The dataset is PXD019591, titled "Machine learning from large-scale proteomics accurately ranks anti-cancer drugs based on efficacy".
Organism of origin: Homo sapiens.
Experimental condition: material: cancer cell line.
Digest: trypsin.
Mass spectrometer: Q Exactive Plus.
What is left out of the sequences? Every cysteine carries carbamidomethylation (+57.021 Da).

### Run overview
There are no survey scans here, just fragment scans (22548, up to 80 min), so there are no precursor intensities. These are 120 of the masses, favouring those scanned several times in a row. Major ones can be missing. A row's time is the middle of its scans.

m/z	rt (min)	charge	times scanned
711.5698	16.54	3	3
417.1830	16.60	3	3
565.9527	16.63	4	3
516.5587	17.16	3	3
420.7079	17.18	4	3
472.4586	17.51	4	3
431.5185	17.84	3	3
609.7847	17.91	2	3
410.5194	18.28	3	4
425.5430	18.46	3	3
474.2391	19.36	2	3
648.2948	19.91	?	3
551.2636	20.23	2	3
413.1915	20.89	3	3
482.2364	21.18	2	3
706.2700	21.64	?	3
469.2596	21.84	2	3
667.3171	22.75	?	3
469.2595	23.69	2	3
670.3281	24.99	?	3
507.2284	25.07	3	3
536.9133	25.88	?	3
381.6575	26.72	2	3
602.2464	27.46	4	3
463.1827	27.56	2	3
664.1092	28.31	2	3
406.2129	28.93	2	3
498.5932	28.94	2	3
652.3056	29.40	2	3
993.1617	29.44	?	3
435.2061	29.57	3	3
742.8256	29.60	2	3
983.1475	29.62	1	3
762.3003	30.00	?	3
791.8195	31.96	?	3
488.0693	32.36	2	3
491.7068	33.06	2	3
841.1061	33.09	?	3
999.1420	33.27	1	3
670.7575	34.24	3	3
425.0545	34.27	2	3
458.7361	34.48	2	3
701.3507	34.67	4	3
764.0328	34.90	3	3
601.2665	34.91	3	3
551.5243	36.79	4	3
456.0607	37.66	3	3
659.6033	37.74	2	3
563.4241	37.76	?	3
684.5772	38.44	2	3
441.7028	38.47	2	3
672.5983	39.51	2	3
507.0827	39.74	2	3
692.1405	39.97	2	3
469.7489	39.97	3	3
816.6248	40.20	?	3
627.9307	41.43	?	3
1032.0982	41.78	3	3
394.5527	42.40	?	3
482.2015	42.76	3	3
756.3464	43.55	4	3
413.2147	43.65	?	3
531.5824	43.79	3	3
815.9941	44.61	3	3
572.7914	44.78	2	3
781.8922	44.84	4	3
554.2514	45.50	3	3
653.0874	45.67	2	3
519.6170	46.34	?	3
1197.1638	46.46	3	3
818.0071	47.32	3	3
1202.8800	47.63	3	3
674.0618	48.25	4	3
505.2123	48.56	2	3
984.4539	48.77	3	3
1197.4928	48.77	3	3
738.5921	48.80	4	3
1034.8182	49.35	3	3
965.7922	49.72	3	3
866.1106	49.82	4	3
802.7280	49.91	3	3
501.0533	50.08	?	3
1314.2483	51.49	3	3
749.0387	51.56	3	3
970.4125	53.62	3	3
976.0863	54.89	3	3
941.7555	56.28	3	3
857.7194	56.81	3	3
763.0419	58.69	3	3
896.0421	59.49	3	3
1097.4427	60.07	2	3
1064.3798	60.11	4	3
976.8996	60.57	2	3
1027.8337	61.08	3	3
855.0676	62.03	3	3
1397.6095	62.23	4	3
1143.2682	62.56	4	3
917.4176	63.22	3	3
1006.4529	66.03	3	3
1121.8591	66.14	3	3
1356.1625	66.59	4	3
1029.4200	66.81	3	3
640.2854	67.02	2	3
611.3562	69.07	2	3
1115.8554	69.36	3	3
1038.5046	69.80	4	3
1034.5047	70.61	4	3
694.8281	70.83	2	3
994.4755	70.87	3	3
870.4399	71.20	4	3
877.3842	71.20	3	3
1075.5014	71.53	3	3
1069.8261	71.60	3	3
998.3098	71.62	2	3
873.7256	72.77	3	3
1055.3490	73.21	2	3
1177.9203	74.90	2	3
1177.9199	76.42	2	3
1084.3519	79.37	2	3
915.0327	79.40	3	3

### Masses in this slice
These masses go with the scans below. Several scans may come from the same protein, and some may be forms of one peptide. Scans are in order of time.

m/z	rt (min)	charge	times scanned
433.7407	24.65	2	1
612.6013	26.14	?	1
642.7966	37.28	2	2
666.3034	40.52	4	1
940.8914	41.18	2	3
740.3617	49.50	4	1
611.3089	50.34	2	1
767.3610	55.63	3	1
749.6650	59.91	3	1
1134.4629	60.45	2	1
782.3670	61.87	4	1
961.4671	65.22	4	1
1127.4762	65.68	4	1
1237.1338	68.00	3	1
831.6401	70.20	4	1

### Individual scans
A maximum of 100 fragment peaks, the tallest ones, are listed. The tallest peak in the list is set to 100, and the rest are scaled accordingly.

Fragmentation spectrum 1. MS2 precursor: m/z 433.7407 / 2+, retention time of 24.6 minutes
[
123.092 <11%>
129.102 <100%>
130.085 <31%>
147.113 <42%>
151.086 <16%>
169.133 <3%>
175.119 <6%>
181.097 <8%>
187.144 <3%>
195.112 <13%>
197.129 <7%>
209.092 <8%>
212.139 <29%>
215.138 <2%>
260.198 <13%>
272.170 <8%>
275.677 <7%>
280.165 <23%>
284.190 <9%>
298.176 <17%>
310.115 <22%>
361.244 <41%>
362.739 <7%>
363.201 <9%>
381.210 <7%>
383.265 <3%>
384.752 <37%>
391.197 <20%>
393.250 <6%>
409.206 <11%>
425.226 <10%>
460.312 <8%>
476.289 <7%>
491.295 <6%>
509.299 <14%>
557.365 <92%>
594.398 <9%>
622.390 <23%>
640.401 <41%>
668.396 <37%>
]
Identified fragments:
y1 +K: 147.113
y2 +L: 260.198
y3 +T: 361.244
y4 +V: 460.312
y5 +P: 557.365
b2 +KT(ph): 310.115
y1-H2O: 129.102
y1-NH3: 130.085
y6-H3PO4: 640.401
b2-H3PO4: 212.139
b6-H3PO4: 622.390
prec-H3PO4++: 384.752
prec-NH3++: 425.226
internal-PV-CO: 169.133
internal-TL-CO: 187.144
internal-PV: 197.129
internal-TL: 215.138
internal-PVT-H2O: 280.165
internal-PVT: 298.176
Match: KT(ph)PVTLK
Reliability: 99%
Protein: Lamina-associated polypeptide 2, isoforms beta/gamma (TMPO, P42167)

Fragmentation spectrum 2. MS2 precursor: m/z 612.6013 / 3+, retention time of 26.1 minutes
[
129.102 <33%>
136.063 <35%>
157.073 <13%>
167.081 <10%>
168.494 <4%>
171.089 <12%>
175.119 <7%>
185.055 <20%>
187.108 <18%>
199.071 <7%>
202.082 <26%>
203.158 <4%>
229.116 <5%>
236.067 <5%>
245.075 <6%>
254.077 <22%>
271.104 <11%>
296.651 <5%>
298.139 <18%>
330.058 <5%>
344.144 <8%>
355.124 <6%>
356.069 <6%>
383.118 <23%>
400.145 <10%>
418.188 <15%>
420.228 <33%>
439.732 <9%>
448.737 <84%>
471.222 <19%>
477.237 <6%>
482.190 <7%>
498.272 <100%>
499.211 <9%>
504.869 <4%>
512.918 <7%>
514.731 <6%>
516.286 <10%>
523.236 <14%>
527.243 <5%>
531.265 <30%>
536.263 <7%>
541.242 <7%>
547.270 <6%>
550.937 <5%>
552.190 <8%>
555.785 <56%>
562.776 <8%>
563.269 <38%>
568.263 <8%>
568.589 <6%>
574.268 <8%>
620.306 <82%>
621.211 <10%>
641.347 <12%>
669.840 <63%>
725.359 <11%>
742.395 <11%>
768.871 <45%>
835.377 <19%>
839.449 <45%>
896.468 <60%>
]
Identified fragments:
y5: 641.347
y6 +T: 742.395
y7 +P: 839.449
y7++: 420.228
y8 +G: 896.468
y8++: 448.737
y9++ +V: 498.272
y10++ +D: 555.785
y11++ +E: 620.306
y12++ +V: 669.840
b2 +SN: 202.082
y1-H2O: 129.102
y8-H2O++: 439.732
y10-NH3++: 547.270
y14-H3PO4++: 768.871
b2-NH3: 185.055
b3-H3PO4: 271.104
b4-H3PO4: 400.145
b5-H3PO4: 499.211
internal-EV: 229.116
internal-ED: 245.075
internal-VED: 344.144
Match: SNS(ph)EVEDVGPTSHNRK
Reliability: 99%
Protein: Probable ATP-dependent RNA helicase DDX10 (DDX10, Q13206)

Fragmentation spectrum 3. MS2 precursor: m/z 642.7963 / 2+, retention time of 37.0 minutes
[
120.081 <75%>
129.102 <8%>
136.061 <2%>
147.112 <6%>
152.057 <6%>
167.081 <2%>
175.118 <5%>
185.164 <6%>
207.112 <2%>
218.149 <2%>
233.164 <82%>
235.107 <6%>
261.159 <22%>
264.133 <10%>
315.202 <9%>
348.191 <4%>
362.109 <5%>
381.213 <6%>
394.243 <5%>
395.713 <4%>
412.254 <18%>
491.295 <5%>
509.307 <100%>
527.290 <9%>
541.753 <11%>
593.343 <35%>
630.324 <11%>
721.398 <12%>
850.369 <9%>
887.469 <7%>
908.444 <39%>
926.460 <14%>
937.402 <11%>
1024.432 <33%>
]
Identified fragments:
y1 +K: 147.112
y2 +A: 218.149
y3 +P: 315.202
y4 +P: 412.254
y5 +P: 509.307
y8 +SSS(ph): 850.369
y9 +S: 937.402
y10 +S: 1024.432
b2 +LF: 261.159
b3 +S: 348.191
y1-H2O: 129.102
y4-H2O: 394.243
y10-H3PO4: 926.460
a2: 233.164
internal-FS-CO: 207.112
internal-FS: 235.107
internal-S(ph)PP: 362.109
imm. F: 120.081
Match: LFSSSSS(ph)PPPAK
Reliability: 65%
Not ruled out: LFSSS(ph)SSPPPAK [20%]; LFSSSS(ph)SPPPAK [15%]
Positional isomers that this scan does not fully resolve.
Protein: C-Jun-amino-terminal kinase-interacting protein 3 (MAPK8IP3, Q9UPT6)

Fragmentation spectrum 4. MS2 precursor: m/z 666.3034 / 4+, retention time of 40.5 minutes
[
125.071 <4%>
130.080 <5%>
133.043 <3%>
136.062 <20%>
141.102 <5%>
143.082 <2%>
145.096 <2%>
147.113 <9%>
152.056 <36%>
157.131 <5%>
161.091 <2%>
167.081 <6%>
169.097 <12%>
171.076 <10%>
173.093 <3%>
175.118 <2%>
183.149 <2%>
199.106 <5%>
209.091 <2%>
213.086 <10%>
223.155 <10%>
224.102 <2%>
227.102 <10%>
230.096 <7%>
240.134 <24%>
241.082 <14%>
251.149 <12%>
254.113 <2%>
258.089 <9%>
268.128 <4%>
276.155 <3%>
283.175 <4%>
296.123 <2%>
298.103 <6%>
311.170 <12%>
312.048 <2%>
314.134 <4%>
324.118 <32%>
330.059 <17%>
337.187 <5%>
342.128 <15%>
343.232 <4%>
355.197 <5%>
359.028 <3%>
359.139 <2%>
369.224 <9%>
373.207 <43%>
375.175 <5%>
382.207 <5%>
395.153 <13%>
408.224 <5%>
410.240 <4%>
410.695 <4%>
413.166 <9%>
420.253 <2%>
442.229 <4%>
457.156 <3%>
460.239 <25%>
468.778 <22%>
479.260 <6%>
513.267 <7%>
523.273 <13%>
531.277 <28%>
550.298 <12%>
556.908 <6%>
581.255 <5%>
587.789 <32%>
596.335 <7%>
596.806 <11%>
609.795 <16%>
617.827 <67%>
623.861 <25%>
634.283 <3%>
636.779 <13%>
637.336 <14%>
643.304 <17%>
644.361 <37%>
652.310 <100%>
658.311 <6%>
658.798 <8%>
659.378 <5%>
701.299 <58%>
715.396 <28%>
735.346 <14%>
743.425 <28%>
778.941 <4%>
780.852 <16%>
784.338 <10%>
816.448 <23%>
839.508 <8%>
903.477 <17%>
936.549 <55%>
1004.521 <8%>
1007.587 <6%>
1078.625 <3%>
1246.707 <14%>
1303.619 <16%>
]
Identified fragments:
y1 +K: 147.113
y2 +E: 276.155
y3 +P: 373.207
y4 +S: 460.239
y5 +A: 531.277
y6 +I: 644.361
y7 +A: 715.396
y8 +T: 816.448
y9 +S: 903.477
y10 +T: 1004.521
b2 +HI: 251.149
b5 +KEE: 637.336
b10++: 636.779
b11++ +E: 701.299
y3-H2O: 355.197
y4-H2O: 442.229
y5-H2O: 513.267
b9-H3PO4++: 523.273
b10-H3PO4++: 587.789
b11-H3PO4: 1303.619
b11-H3PO4++: 652.310
b13-H3PO4++: 780.852
a2: 223.155
internal-TA-CO: 145.096
internal-TA: 173.093
internal-EP-CO: 199.106
internal-EP-H2O: 209.091
internal-EP: 227.102
internal-PC-CO: 230.096
internal-PC: 258.089
internal-SPE-H2O: 296.123
internal-SPE: 314.134
internal-PCT: 359.139
imm. C(cam): 133.043
Match: HIKEEPLS(ph)EEEPCTSTAIASPEK
Reliability: 99%
Protein: Nucleolar protein 58 (NOP58, Q9Y2X3)

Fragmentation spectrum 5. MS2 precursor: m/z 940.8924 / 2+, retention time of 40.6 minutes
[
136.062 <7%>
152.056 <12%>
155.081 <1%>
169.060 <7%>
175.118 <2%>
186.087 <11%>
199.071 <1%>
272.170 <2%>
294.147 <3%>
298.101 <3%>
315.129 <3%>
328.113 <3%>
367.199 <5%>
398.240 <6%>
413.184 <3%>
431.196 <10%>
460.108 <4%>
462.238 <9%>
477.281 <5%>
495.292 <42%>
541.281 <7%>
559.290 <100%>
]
Identified fragments:
y2 +M(ox)K: 294.147
y4 +PA: 462.238
y5 +P: 559.290
b2 +GQ: 186.087
b3 +E: 315.129
y4-CH4SO: 398.240
y5-CH4SO: 495.292
b2-NH3: 169.060
b3-NH3: 298.101
internal-PPAM(ox): 413.184
Match: GQESEYGNIT(ph)YPPAM(ox)K
Reliability: 35%
Not ruled out: GQES(ph)EYGNITYPPAM(ox)K [25%]; GQESEY(ph)GNITYPPAM(ox)K [20%]; GQESEYGNITY(ph)PPAM(ox)K [5%]
Positional isomers that this scan does not fully resolve.
Protein: Tyrosine-protein phosphatase non-receptor type 6 (PTPN6, P29350)

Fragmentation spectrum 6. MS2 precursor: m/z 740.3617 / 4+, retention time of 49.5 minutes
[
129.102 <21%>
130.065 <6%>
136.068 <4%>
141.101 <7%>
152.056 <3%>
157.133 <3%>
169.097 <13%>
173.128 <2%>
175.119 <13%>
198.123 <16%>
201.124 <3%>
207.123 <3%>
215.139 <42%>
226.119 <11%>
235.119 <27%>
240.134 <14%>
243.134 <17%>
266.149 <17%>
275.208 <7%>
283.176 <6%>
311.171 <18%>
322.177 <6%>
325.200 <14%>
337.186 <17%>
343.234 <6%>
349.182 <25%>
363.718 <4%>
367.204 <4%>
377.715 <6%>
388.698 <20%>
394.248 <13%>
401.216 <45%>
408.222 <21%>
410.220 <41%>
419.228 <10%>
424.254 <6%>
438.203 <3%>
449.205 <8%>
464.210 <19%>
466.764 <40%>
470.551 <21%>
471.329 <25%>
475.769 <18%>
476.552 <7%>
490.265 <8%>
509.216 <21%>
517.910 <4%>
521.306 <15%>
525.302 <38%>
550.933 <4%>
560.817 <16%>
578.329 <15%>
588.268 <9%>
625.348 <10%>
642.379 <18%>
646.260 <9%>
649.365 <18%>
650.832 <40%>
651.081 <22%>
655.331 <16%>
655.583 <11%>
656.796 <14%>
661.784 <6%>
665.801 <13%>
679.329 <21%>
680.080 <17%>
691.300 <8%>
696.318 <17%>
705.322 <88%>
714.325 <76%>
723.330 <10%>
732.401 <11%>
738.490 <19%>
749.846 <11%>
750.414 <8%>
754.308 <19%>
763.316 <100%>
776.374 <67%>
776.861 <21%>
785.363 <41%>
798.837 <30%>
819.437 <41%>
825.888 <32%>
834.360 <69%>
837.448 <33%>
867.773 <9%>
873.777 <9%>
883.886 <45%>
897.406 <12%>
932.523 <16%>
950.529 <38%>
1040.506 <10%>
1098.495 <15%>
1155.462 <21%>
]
Identified fragments:
y1 +R: 175.119
y3 +SS: 349.182
y4 +D: 464.210
y6 +SK: 679.329
y7++ +P: 388.698
y12++: 646.260
y14++ +PH: 763.316
y14+++: 509.216
y15++ +A: 798.837
y16++ +A: 834.360
y17++ +V: 883.886
y22++: 1098.495
b2 +EL: 243.134
y13-H3PO4++: 665.801
y14-H3PO4++: 714.325
y14-H2O++: 754.308
y15-H3PO4++: 749.846
y16-H3PO4++: 785.363
b3-H2O: 322.177
b4-H2O: 419.228
b5-H2O: 490.265
a2: 215.139
internal-PAA: 240.134
internal-PPA: 266.149
internal-PAAA: 311.171
internal-PPAA: 337.186
internal-PPAAA: 408.222
internal-PAAAI: 424.254
internal-PPAAAI: 521.306
Match: ELPPAAAIGATSLVAAPHS(ph)SSSSPSKDSSR
Reliability: 35%
Not ruled out: ELPPAAAIGATSLVAAPHSS(ph)SSSPSKDSSR [30%]; ELPPAAAIGATSLVAAPHSSS(ph)SSPSKDSSR [15%]
Positional isomers that this scan does not fully resolve.
Protein: GTPase-activating protein and VPS9 domain-containing protein 1 (GAPVD1, Q14C86), if the peptide is right

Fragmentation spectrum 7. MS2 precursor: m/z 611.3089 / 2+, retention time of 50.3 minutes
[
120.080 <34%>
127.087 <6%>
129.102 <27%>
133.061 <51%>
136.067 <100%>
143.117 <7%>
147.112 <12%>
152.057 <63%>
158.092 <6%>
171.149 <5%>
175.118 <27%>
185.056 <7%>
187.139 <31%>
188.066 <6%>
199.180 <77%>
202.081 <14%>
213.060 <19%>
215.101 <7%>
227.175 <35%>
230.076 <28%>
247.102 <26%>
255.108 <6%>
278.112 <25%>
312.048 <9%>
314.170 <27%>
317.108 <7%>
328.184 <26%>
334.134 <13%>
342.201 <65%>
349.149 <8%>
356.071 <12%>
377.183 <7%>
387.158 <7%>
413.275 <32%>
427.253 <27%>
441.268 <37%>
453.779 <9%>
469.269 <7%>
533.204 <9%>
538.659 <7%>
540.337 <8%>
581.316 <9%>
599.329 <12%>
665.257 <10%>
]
Identified fragments:
y1 +N: 133.061
y2 +N: 247.102
y3 +S: 334.134
b2 +II: 227.175
b3 +D: 342.201
b4 +V: 441.268
b5 +V: 540.337
y2-NH3: 230.076
y3-NH3: 317.108
y4-H2O: 387.158
a2: 199.180
a4: 413.275
internal-DVV: 314.170
internal-IDV: 328.184
internal-YNA: 349.149
internal-VYN: 377.183
internal-IDVV: 427.253
Match: IIDVVYNASNN
Reliability: 99%
Protein: Small ribosomal subunit protein eS8 (RPS8, P62241)

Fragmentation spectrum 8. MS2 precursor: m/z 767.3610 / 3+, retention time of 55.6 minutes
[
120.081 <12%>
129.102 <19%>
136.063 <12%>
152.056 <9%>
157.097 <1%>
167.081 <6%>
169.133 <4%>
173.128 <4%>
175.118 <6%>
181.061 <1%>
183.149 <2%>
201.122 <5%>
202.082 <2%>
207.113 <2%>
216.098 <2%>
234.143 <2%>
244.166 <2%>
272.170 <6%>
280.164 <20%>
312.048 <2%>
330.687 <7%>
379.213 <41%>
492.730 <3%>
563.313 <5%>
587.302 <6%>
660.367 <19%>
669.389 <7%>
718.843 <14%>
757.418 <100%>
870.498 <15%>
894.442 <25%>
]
Identified fragments:
y1 +R: 175.118
y5: 563.313
y6 +P: 660.367
y6++: 330.687
y7 +P: 757.418
y7++: 379.213
y8 +L: 870.498
b2 +SQ: 216.098
b9-H3PO4++: 492.730
internal-SI-CO: 173.128
internal-SI: 201.122
internal-NS: 202.082
imm. F: 120.081
Match: SQS(ph)FSHSIQNSFLPPSSITR
Reliability: 30%
Not ruled out: SQSFSHS(ph)IQNSFLPPSSITR [25%]; SQSFS(ph)HSIQNSFLPPSSITR [25%]
Positional isomers that this scan does not fully resolve.
Protein: Serine-rich coiled-coil domain-containing protein 2 (CCSER2, Q9H7U1), if the peptide is right

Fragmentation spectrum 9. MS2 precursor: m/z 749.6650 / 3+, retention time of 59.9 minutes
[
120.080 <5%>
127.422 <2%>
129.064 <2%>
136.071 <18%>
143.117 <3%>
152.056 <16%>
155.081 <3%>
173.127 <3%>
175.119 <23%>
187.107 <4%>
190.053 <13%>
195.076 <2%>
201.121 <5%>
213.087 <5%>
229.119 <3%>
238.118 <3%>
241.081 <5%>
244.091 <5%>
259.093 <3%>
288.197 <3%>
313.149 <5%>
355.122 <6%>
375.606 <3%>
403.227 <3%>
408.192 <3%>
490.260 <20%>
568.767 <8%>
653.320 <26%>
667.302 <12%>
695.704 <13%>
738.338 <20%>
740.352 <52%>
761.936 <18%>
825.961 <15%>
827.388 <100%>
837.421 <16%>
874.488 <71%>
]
Identified fragments:
y1 +R: 175.119
y3 +LD: 403.227
y4 +S: 490.260
y5 +Y: 653.320
y6 +S: 740.352
y7 +S: 827.388
b2 +VS: 187.107
b4-H3PO4: 313.149
b7-H3PO4: 667.302
b8-H3PO4: 738.338
internal-LS-CO: 173.127
internal-LS: 201.121
internal-VE: 229.119
internal-EE-H2O: 241.081
internal-EN: 244.091
internal-EE: 259.093
Match: VSGS(ph)PEQAVEENLSSYSLDR
Reliability: 95%
Protein: Transforming acidic coiled-coil-containing protein 3 (TACC3, Q9Y6A5)

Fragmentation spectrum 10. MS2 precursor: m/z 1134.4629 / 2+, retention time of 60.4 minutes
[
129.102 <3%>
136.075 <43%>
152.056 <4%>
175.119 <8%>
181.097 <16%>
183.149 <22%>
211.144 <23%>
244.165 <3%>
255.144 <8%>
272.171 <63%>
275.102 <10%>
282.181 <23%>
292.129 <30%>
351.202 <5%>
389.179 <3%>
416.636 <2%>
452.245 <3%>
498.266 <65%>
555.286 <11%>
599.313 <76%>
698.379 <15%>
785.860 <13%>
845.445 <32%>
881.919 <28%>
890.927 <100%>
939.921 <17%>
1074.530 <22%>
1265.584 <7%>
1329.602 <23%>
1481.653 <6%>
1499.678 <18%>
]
Identified fragments:
y1 +R: 175.119
y2 +P: 272.171
y4 +PE: 498.266
y5 +T: 599.313
y6 +V: 698.379
y7 +F: 845.445
b2 +YQ: 292.129
b3 +P: 389.179
y2-NH3: 255.144
y12-H3PO4: 1329.602
y17-H3PO4++: 939.921
b2-NH3: 275.102
b5-H2O: 555.286
internal-PL-CO: 183.149
internal-PL: 211.144
internal-PLA: 282.181
imm. Y: 136.075
Match: YQPLAS(ph)TAS(ph)DNDFVTPEPR
Reliability: 65%
Not ruled out: YQPLAST(ph)AS(ph)DNDFVTPEPR [25%]; YQPLAS(ph)T(ph)ASDNDFVTPEPR [5%]
Positional isomers that this scan does not fully resolve.
Protein: Condensin complex subunit 1 (NCAPD2, Q15021)

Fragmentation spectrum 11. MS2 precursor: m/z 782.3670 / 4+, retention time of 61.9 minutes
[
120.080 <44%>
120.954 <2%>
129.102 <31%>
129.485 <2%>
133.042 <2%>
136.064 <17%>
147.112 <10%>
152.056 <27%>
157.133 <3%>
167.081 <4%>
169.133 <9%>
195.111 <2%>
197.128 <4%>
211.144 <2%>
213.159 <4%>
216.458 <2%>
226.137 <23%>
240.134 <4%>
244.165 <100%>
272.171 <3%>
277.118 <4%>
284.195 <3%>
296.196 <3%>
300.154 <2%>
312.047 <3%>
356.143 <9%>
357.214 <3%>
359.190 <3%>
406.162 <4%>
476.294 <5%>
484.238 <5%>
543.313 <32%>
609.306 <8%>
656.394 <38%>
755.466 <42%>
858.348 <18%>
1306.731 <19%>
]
Identified fragments:
y1 +K: 147.112
y2 +P: 244.165
y3 +D: 359.190
y5 +AL: 543.313
y6 +L: 656.394
y7 +V: 755.466
y9++ +PV: 476.294
y12 +PEE: 1306.731
b3 +KLD: 357.214
y1-H2O: 129.102
b8-H3PO4: 858.348
internal-PV-CO: 169.133
internal-PV: 197.128
internal-VL: 213.159
internal-FE: 277.118
internal-VLA: 284.195
internal-PVV: 296.196
internal-ALD: 300.154
internal-PEE: 356.143
internal-FEE: 406.162
internal-EEKP: 484.238
imm. F: 120.080
Match: KLDDDSDS(ph)PSFFEEKPEEPVVLALDPK
Reliability: 70%
Not ruled out: KLDDDS(ph)DSPSFFEEKPEEPVVLALDPK [15%]
Positional isomers that this scan does not fully resolve.
Protein: Activity-dependent neuroprotector homeobox protein (ADNP, Q9H2P0)

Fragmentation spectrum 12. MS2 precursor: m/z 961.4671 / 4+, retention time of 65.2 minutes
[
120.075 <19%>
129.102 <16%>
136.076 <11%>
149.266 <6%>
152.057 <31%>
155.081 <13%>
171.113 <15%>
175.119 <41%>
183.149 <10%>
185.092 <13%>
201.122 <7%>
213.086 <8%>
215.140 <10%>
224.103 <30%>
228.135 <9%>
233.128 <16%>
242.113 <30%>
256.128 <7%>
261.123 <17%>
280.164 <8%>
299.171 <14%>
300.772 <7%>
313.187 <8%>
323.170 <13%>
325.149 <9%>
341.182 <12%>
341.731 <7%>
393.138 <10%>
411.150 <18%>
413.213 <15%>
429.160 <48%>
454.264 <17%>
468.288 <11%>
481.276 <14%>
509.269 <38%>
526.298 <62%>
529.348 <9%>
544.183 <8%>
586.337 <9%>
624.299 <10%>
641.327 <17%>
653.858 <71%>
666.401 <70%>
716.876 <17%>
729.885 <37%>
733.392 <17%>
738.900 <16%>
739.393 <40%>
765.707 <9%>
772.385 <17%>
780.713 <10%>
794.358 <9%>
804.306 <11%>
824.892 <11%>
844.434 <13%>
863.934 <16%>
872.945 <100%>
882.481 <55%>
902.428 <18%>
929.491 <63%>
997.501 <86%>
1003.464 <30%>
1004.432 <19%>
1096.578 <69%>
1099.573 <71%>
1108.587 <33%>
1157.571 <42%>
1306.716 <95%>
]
Identified fragments:
y1 +R: 175.119
y4 +QLL: 529.348
y5 +H: 666.401
y7 +TD: 882.481
y8 +D: 997.501
y9 +V: 1096.578
y11 +PI: 1306.716
y11++: 653.858
y16++: 902.428
y22++: 1157.571
b2 +GI: 171.113
b3 +Q: 299.171
b4 +N: 413.213
b5 +I: 526.298
b6 +D: 641.327
y13-H3PO4++: 738.900
y22-H3PO4++: 1108.587
b5-NH3: 509.269
b6-NH3: 624.299
internal-PG: 155.081
internal-DP-CO: 185.092
internal-VT: 201.122
internal-DP: 213.086
internal-PGS-H2O: 224.103
internal-NI: 228.135
internal-PY-CO: 233.128
internal-PGS: 242.113
internal-TPG: 256.128
internal-PY: 261.123
internal-PGSV: 341.182
internal-DPES: 429.160
internal-PGSVL: 454.264
imm. Y: 136.076
Match: GIQNIDPESDPYVTPGSVLGGTATS(ph)PIVDTDHQLLR
Reliability: 60%
Not ruled out: GIQNIDPESDPYVTPGSVLGGTAT(ph)SPIVDTDHQLLR [15%]; GIQNIDPESDPYVTPGS(ph)VLGGTATSPIVDTDHQLLR [10%]
Positional isomers that this scan does not fully resolve.
Protein: Trinucleotide repeat-containing gene 6B protein (TNRC6B, Q9UPQ9)

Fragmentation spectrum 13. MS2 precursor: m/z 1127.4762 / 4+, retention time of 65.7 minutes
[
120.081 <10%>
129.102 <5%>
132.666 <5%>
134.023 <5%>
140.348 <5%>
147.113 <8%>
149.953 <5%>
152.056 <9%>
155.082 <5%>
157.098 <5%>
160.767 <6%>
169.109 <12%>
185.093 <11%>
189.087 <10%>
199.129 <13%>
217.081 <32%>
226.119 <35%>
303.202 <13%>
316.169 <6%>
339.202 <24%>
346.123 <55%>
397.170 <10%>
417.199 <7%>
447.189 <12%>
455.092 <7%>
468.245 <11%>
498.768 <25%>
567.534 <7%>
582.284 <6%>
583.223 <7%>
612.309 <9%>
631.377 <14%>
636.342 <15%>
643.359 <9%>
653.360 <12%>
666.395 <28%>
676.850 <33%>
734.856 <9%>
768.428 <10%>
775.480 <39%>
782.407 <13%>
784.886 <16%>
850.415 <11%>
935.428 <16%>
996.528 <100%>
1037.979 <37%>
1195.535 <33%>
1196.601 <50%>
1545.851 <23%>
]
Identified fragments:
y1 +K: 147.113
y3 +GV: 303.202
y7: 631.377
y8 +H: 768.428
y10 +PM: 996.528
y10++: 498.768
y12 +AE: 1196.601
y14++ +GV: 676.850
y16++ +TD: 784.886
y17++ +M: 850.415
y23++: 1195.535
b6: 653.360
b7 +E: 782.407
y1-H2O: 129.102
b6-NH3: 636.342
internal-GV: 157.098
internal-TD-CO: 189.087
internal-TD: 217.081
internal-PQ: 226.119
internal-PQI: 339.202
internal-PQIE: 468.245
imm. F: 120.081
Match: LSNPQIEWQNS(ph)TIDS(ph)EDGEQFDNMTDGVAEPMHGSLAGVK
Reliability: 45%
Not ruled out: LSNPQIEWQNS(ph)T(ph)IDSEDGEQFDNMTDGVAEPMHGSLAGVK [20%]; LSNPQIEWQNST(ph)IDS(ph)EDGEQFDNMTDGVAEPMHGSLAGVK [20%]
Positional isomers that this scan does not fully resolve.
Protein: Activity-dependent neuroprotector homeobox protein (ADNP, Q9H2P0)

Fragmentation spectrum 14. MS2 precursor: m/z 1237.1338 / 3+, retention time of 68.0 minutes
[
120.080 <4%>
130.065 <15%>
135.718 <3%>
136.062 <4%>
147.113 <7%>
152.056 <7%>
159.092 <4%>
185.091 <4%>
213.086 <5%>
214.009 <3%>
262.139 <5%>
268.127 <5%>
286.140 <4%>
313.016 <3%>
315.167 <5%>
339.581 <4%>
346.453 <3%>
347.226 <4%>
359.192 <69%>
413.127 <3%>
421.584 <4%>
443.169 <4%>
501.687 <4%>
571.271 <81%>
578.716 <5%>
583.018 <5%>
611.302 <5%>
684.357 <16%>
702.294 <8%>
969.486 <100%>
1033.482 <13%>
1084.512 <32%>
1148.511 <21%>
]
Identified fragments:
y1 +K: 147.113
y2 +D: 262.139
y3 +P: 359.192
y5 +PD: 571.271
y5++: 286.140
y6 +L: 684.357
y9 +PST: 969.486
y10 +D: 1084.512
b3 +AKD: 315.167
b6 +EEE: 702.294
b9 +AFL: 1033.482
b10 +D: 1148.511
internal-PS: 185.091
internal-DP: 213.086
internal-PSTLPD: 611.302
imm. F: 120.080
imm. W: 159.092
Match: AKDEEEAFLDWS(ph)DDDDDDDDGFDPSTLPDPDK
Reliability: 90%
Protein: Probable ATP-dependent RNA helicase DDX10 (DDX10, Q13206)

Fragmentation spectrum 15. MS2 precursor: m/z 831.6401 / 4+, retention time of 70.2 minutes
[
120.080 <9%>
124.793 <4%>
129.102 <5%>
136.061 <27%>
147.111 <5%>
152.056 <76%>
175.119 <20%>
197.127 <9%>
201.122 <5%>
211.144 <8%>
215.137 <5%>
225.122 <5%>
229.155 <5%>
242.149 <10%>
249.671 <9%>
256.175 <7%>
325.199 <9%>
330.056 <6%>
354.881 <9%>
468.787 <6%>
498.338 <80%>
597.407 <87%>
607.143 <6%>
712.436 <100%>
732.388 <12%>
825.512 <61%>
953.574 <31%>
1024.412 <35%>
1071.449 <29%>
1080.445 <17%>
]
Identified fragments:
y1 +R: 175.119
y4 +PLL: 498.338
y4++: 249.671
y5 +V: 597.407
y6 +D: 712.436
y7 +L: 825.512
y8 +Q: 953.574
b2 +RV: 256.175
b2-NH3++: 120.080
b3-H3PO4: 325.199
b20-H3PO4++: 1080.445
internal-VP: 197.127
internal-LP: 211.144
internal-LQ: 242.149
Match: RVS(ph)S(ph)SSELDLPSGDHCEAGLLQLDVPLLR
Reliability: 15%
Not ruled out: RVS(ph)SS(ph)SELDLPSGDHCEAGLLQLDVPLLR [15%]; RVS(ph)SSS(ph)ELDLPSGDHCEAGLLQLDVPLLR [15%]; RVSS(ph)SS(ph)ELDLPSGDHCEAGLLQLDVPLLR [10%]
Positional isomers that this scan does not fully resolve.
Protein: Unconventional myosin-XVIIIa (MYO18A, Q92614), if the peptide is right

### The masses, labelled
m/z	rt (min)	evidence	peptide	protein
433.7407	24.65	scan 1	KT(ph)PVTLK	TMPO
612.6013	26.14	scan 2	SNS(ph)EVEDVGPTSHNRK	DDX10
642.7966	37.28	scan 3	LFSSSSS(ph)PPPAK (site uncertain)	MAPK8IP3
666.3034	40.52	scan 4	HIKEEPLS(ph)EEEPCTSTAIASPEK	NOP58
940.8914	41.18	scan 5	GQESEYGNIT(ph)YPPAM(ox)K (site uncertain)	PTPN6
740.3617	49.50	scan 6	ELPPAAAIGATSLVAAPHS(ph)SSSSPSKDSSR (only a guess)	GAPVD1, if the peptide is right
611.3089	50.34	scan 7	IIDVVYNASNN	RPS8
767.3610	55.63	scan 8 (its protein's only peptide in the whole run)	SQS(ph)FSHSIQNSFLPPSSITR (only a guess)	CCSER2, if the peptide is right (rests on one peptide)
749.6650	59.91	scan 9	VSGS(ph)PEQAVEENLSSYSLDR	TACC3
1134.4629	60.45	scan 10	YQPLAS(ph)TAS(ph)DNDFVTPEPR (site uncertain)	NCAPD2
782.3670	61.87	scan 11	KLDDDSDS(ph)PSFFEEKPEEPVVLALDPK (site uncertain)	ADNP
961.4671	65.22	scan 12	GIQNIDPESDPYVTPGSVLGGTATS(ph)PIVDTDHQLLR (site uncertain)	TNRC6B
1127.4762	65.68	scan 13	LSNPQIEWQNS(ph)TIDS(ph)EDGEQFDNMTDGVAEPMHGSLAGVK (site uncertain)	ADNP
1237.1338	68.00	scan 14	AKDEEEAFLDWS(ph)DDDDDDDDGFDPSTLPDPDK	DDX10
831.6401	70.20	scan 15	RVS(ph)S(ph)SSELDLPSGDHCEAGLLQLDVPLLR (only a guess)	MYO18A, if the peptide is right

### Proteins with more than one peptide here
- Scans 2 and 14: 2 peptides of Probable ATP-dependent RNA helicase DDX10 (DDX10, Q13206). These scans cover residues 769-800 and 829-844 of its 875 residues.
- Scans 11 and 13: 2 peptides of Activity-dependent neuroprotector homeobox protein (ADNP, Q9H2P0). These scans cover residues 731-757 and 1057-1096 of its 1102 residues.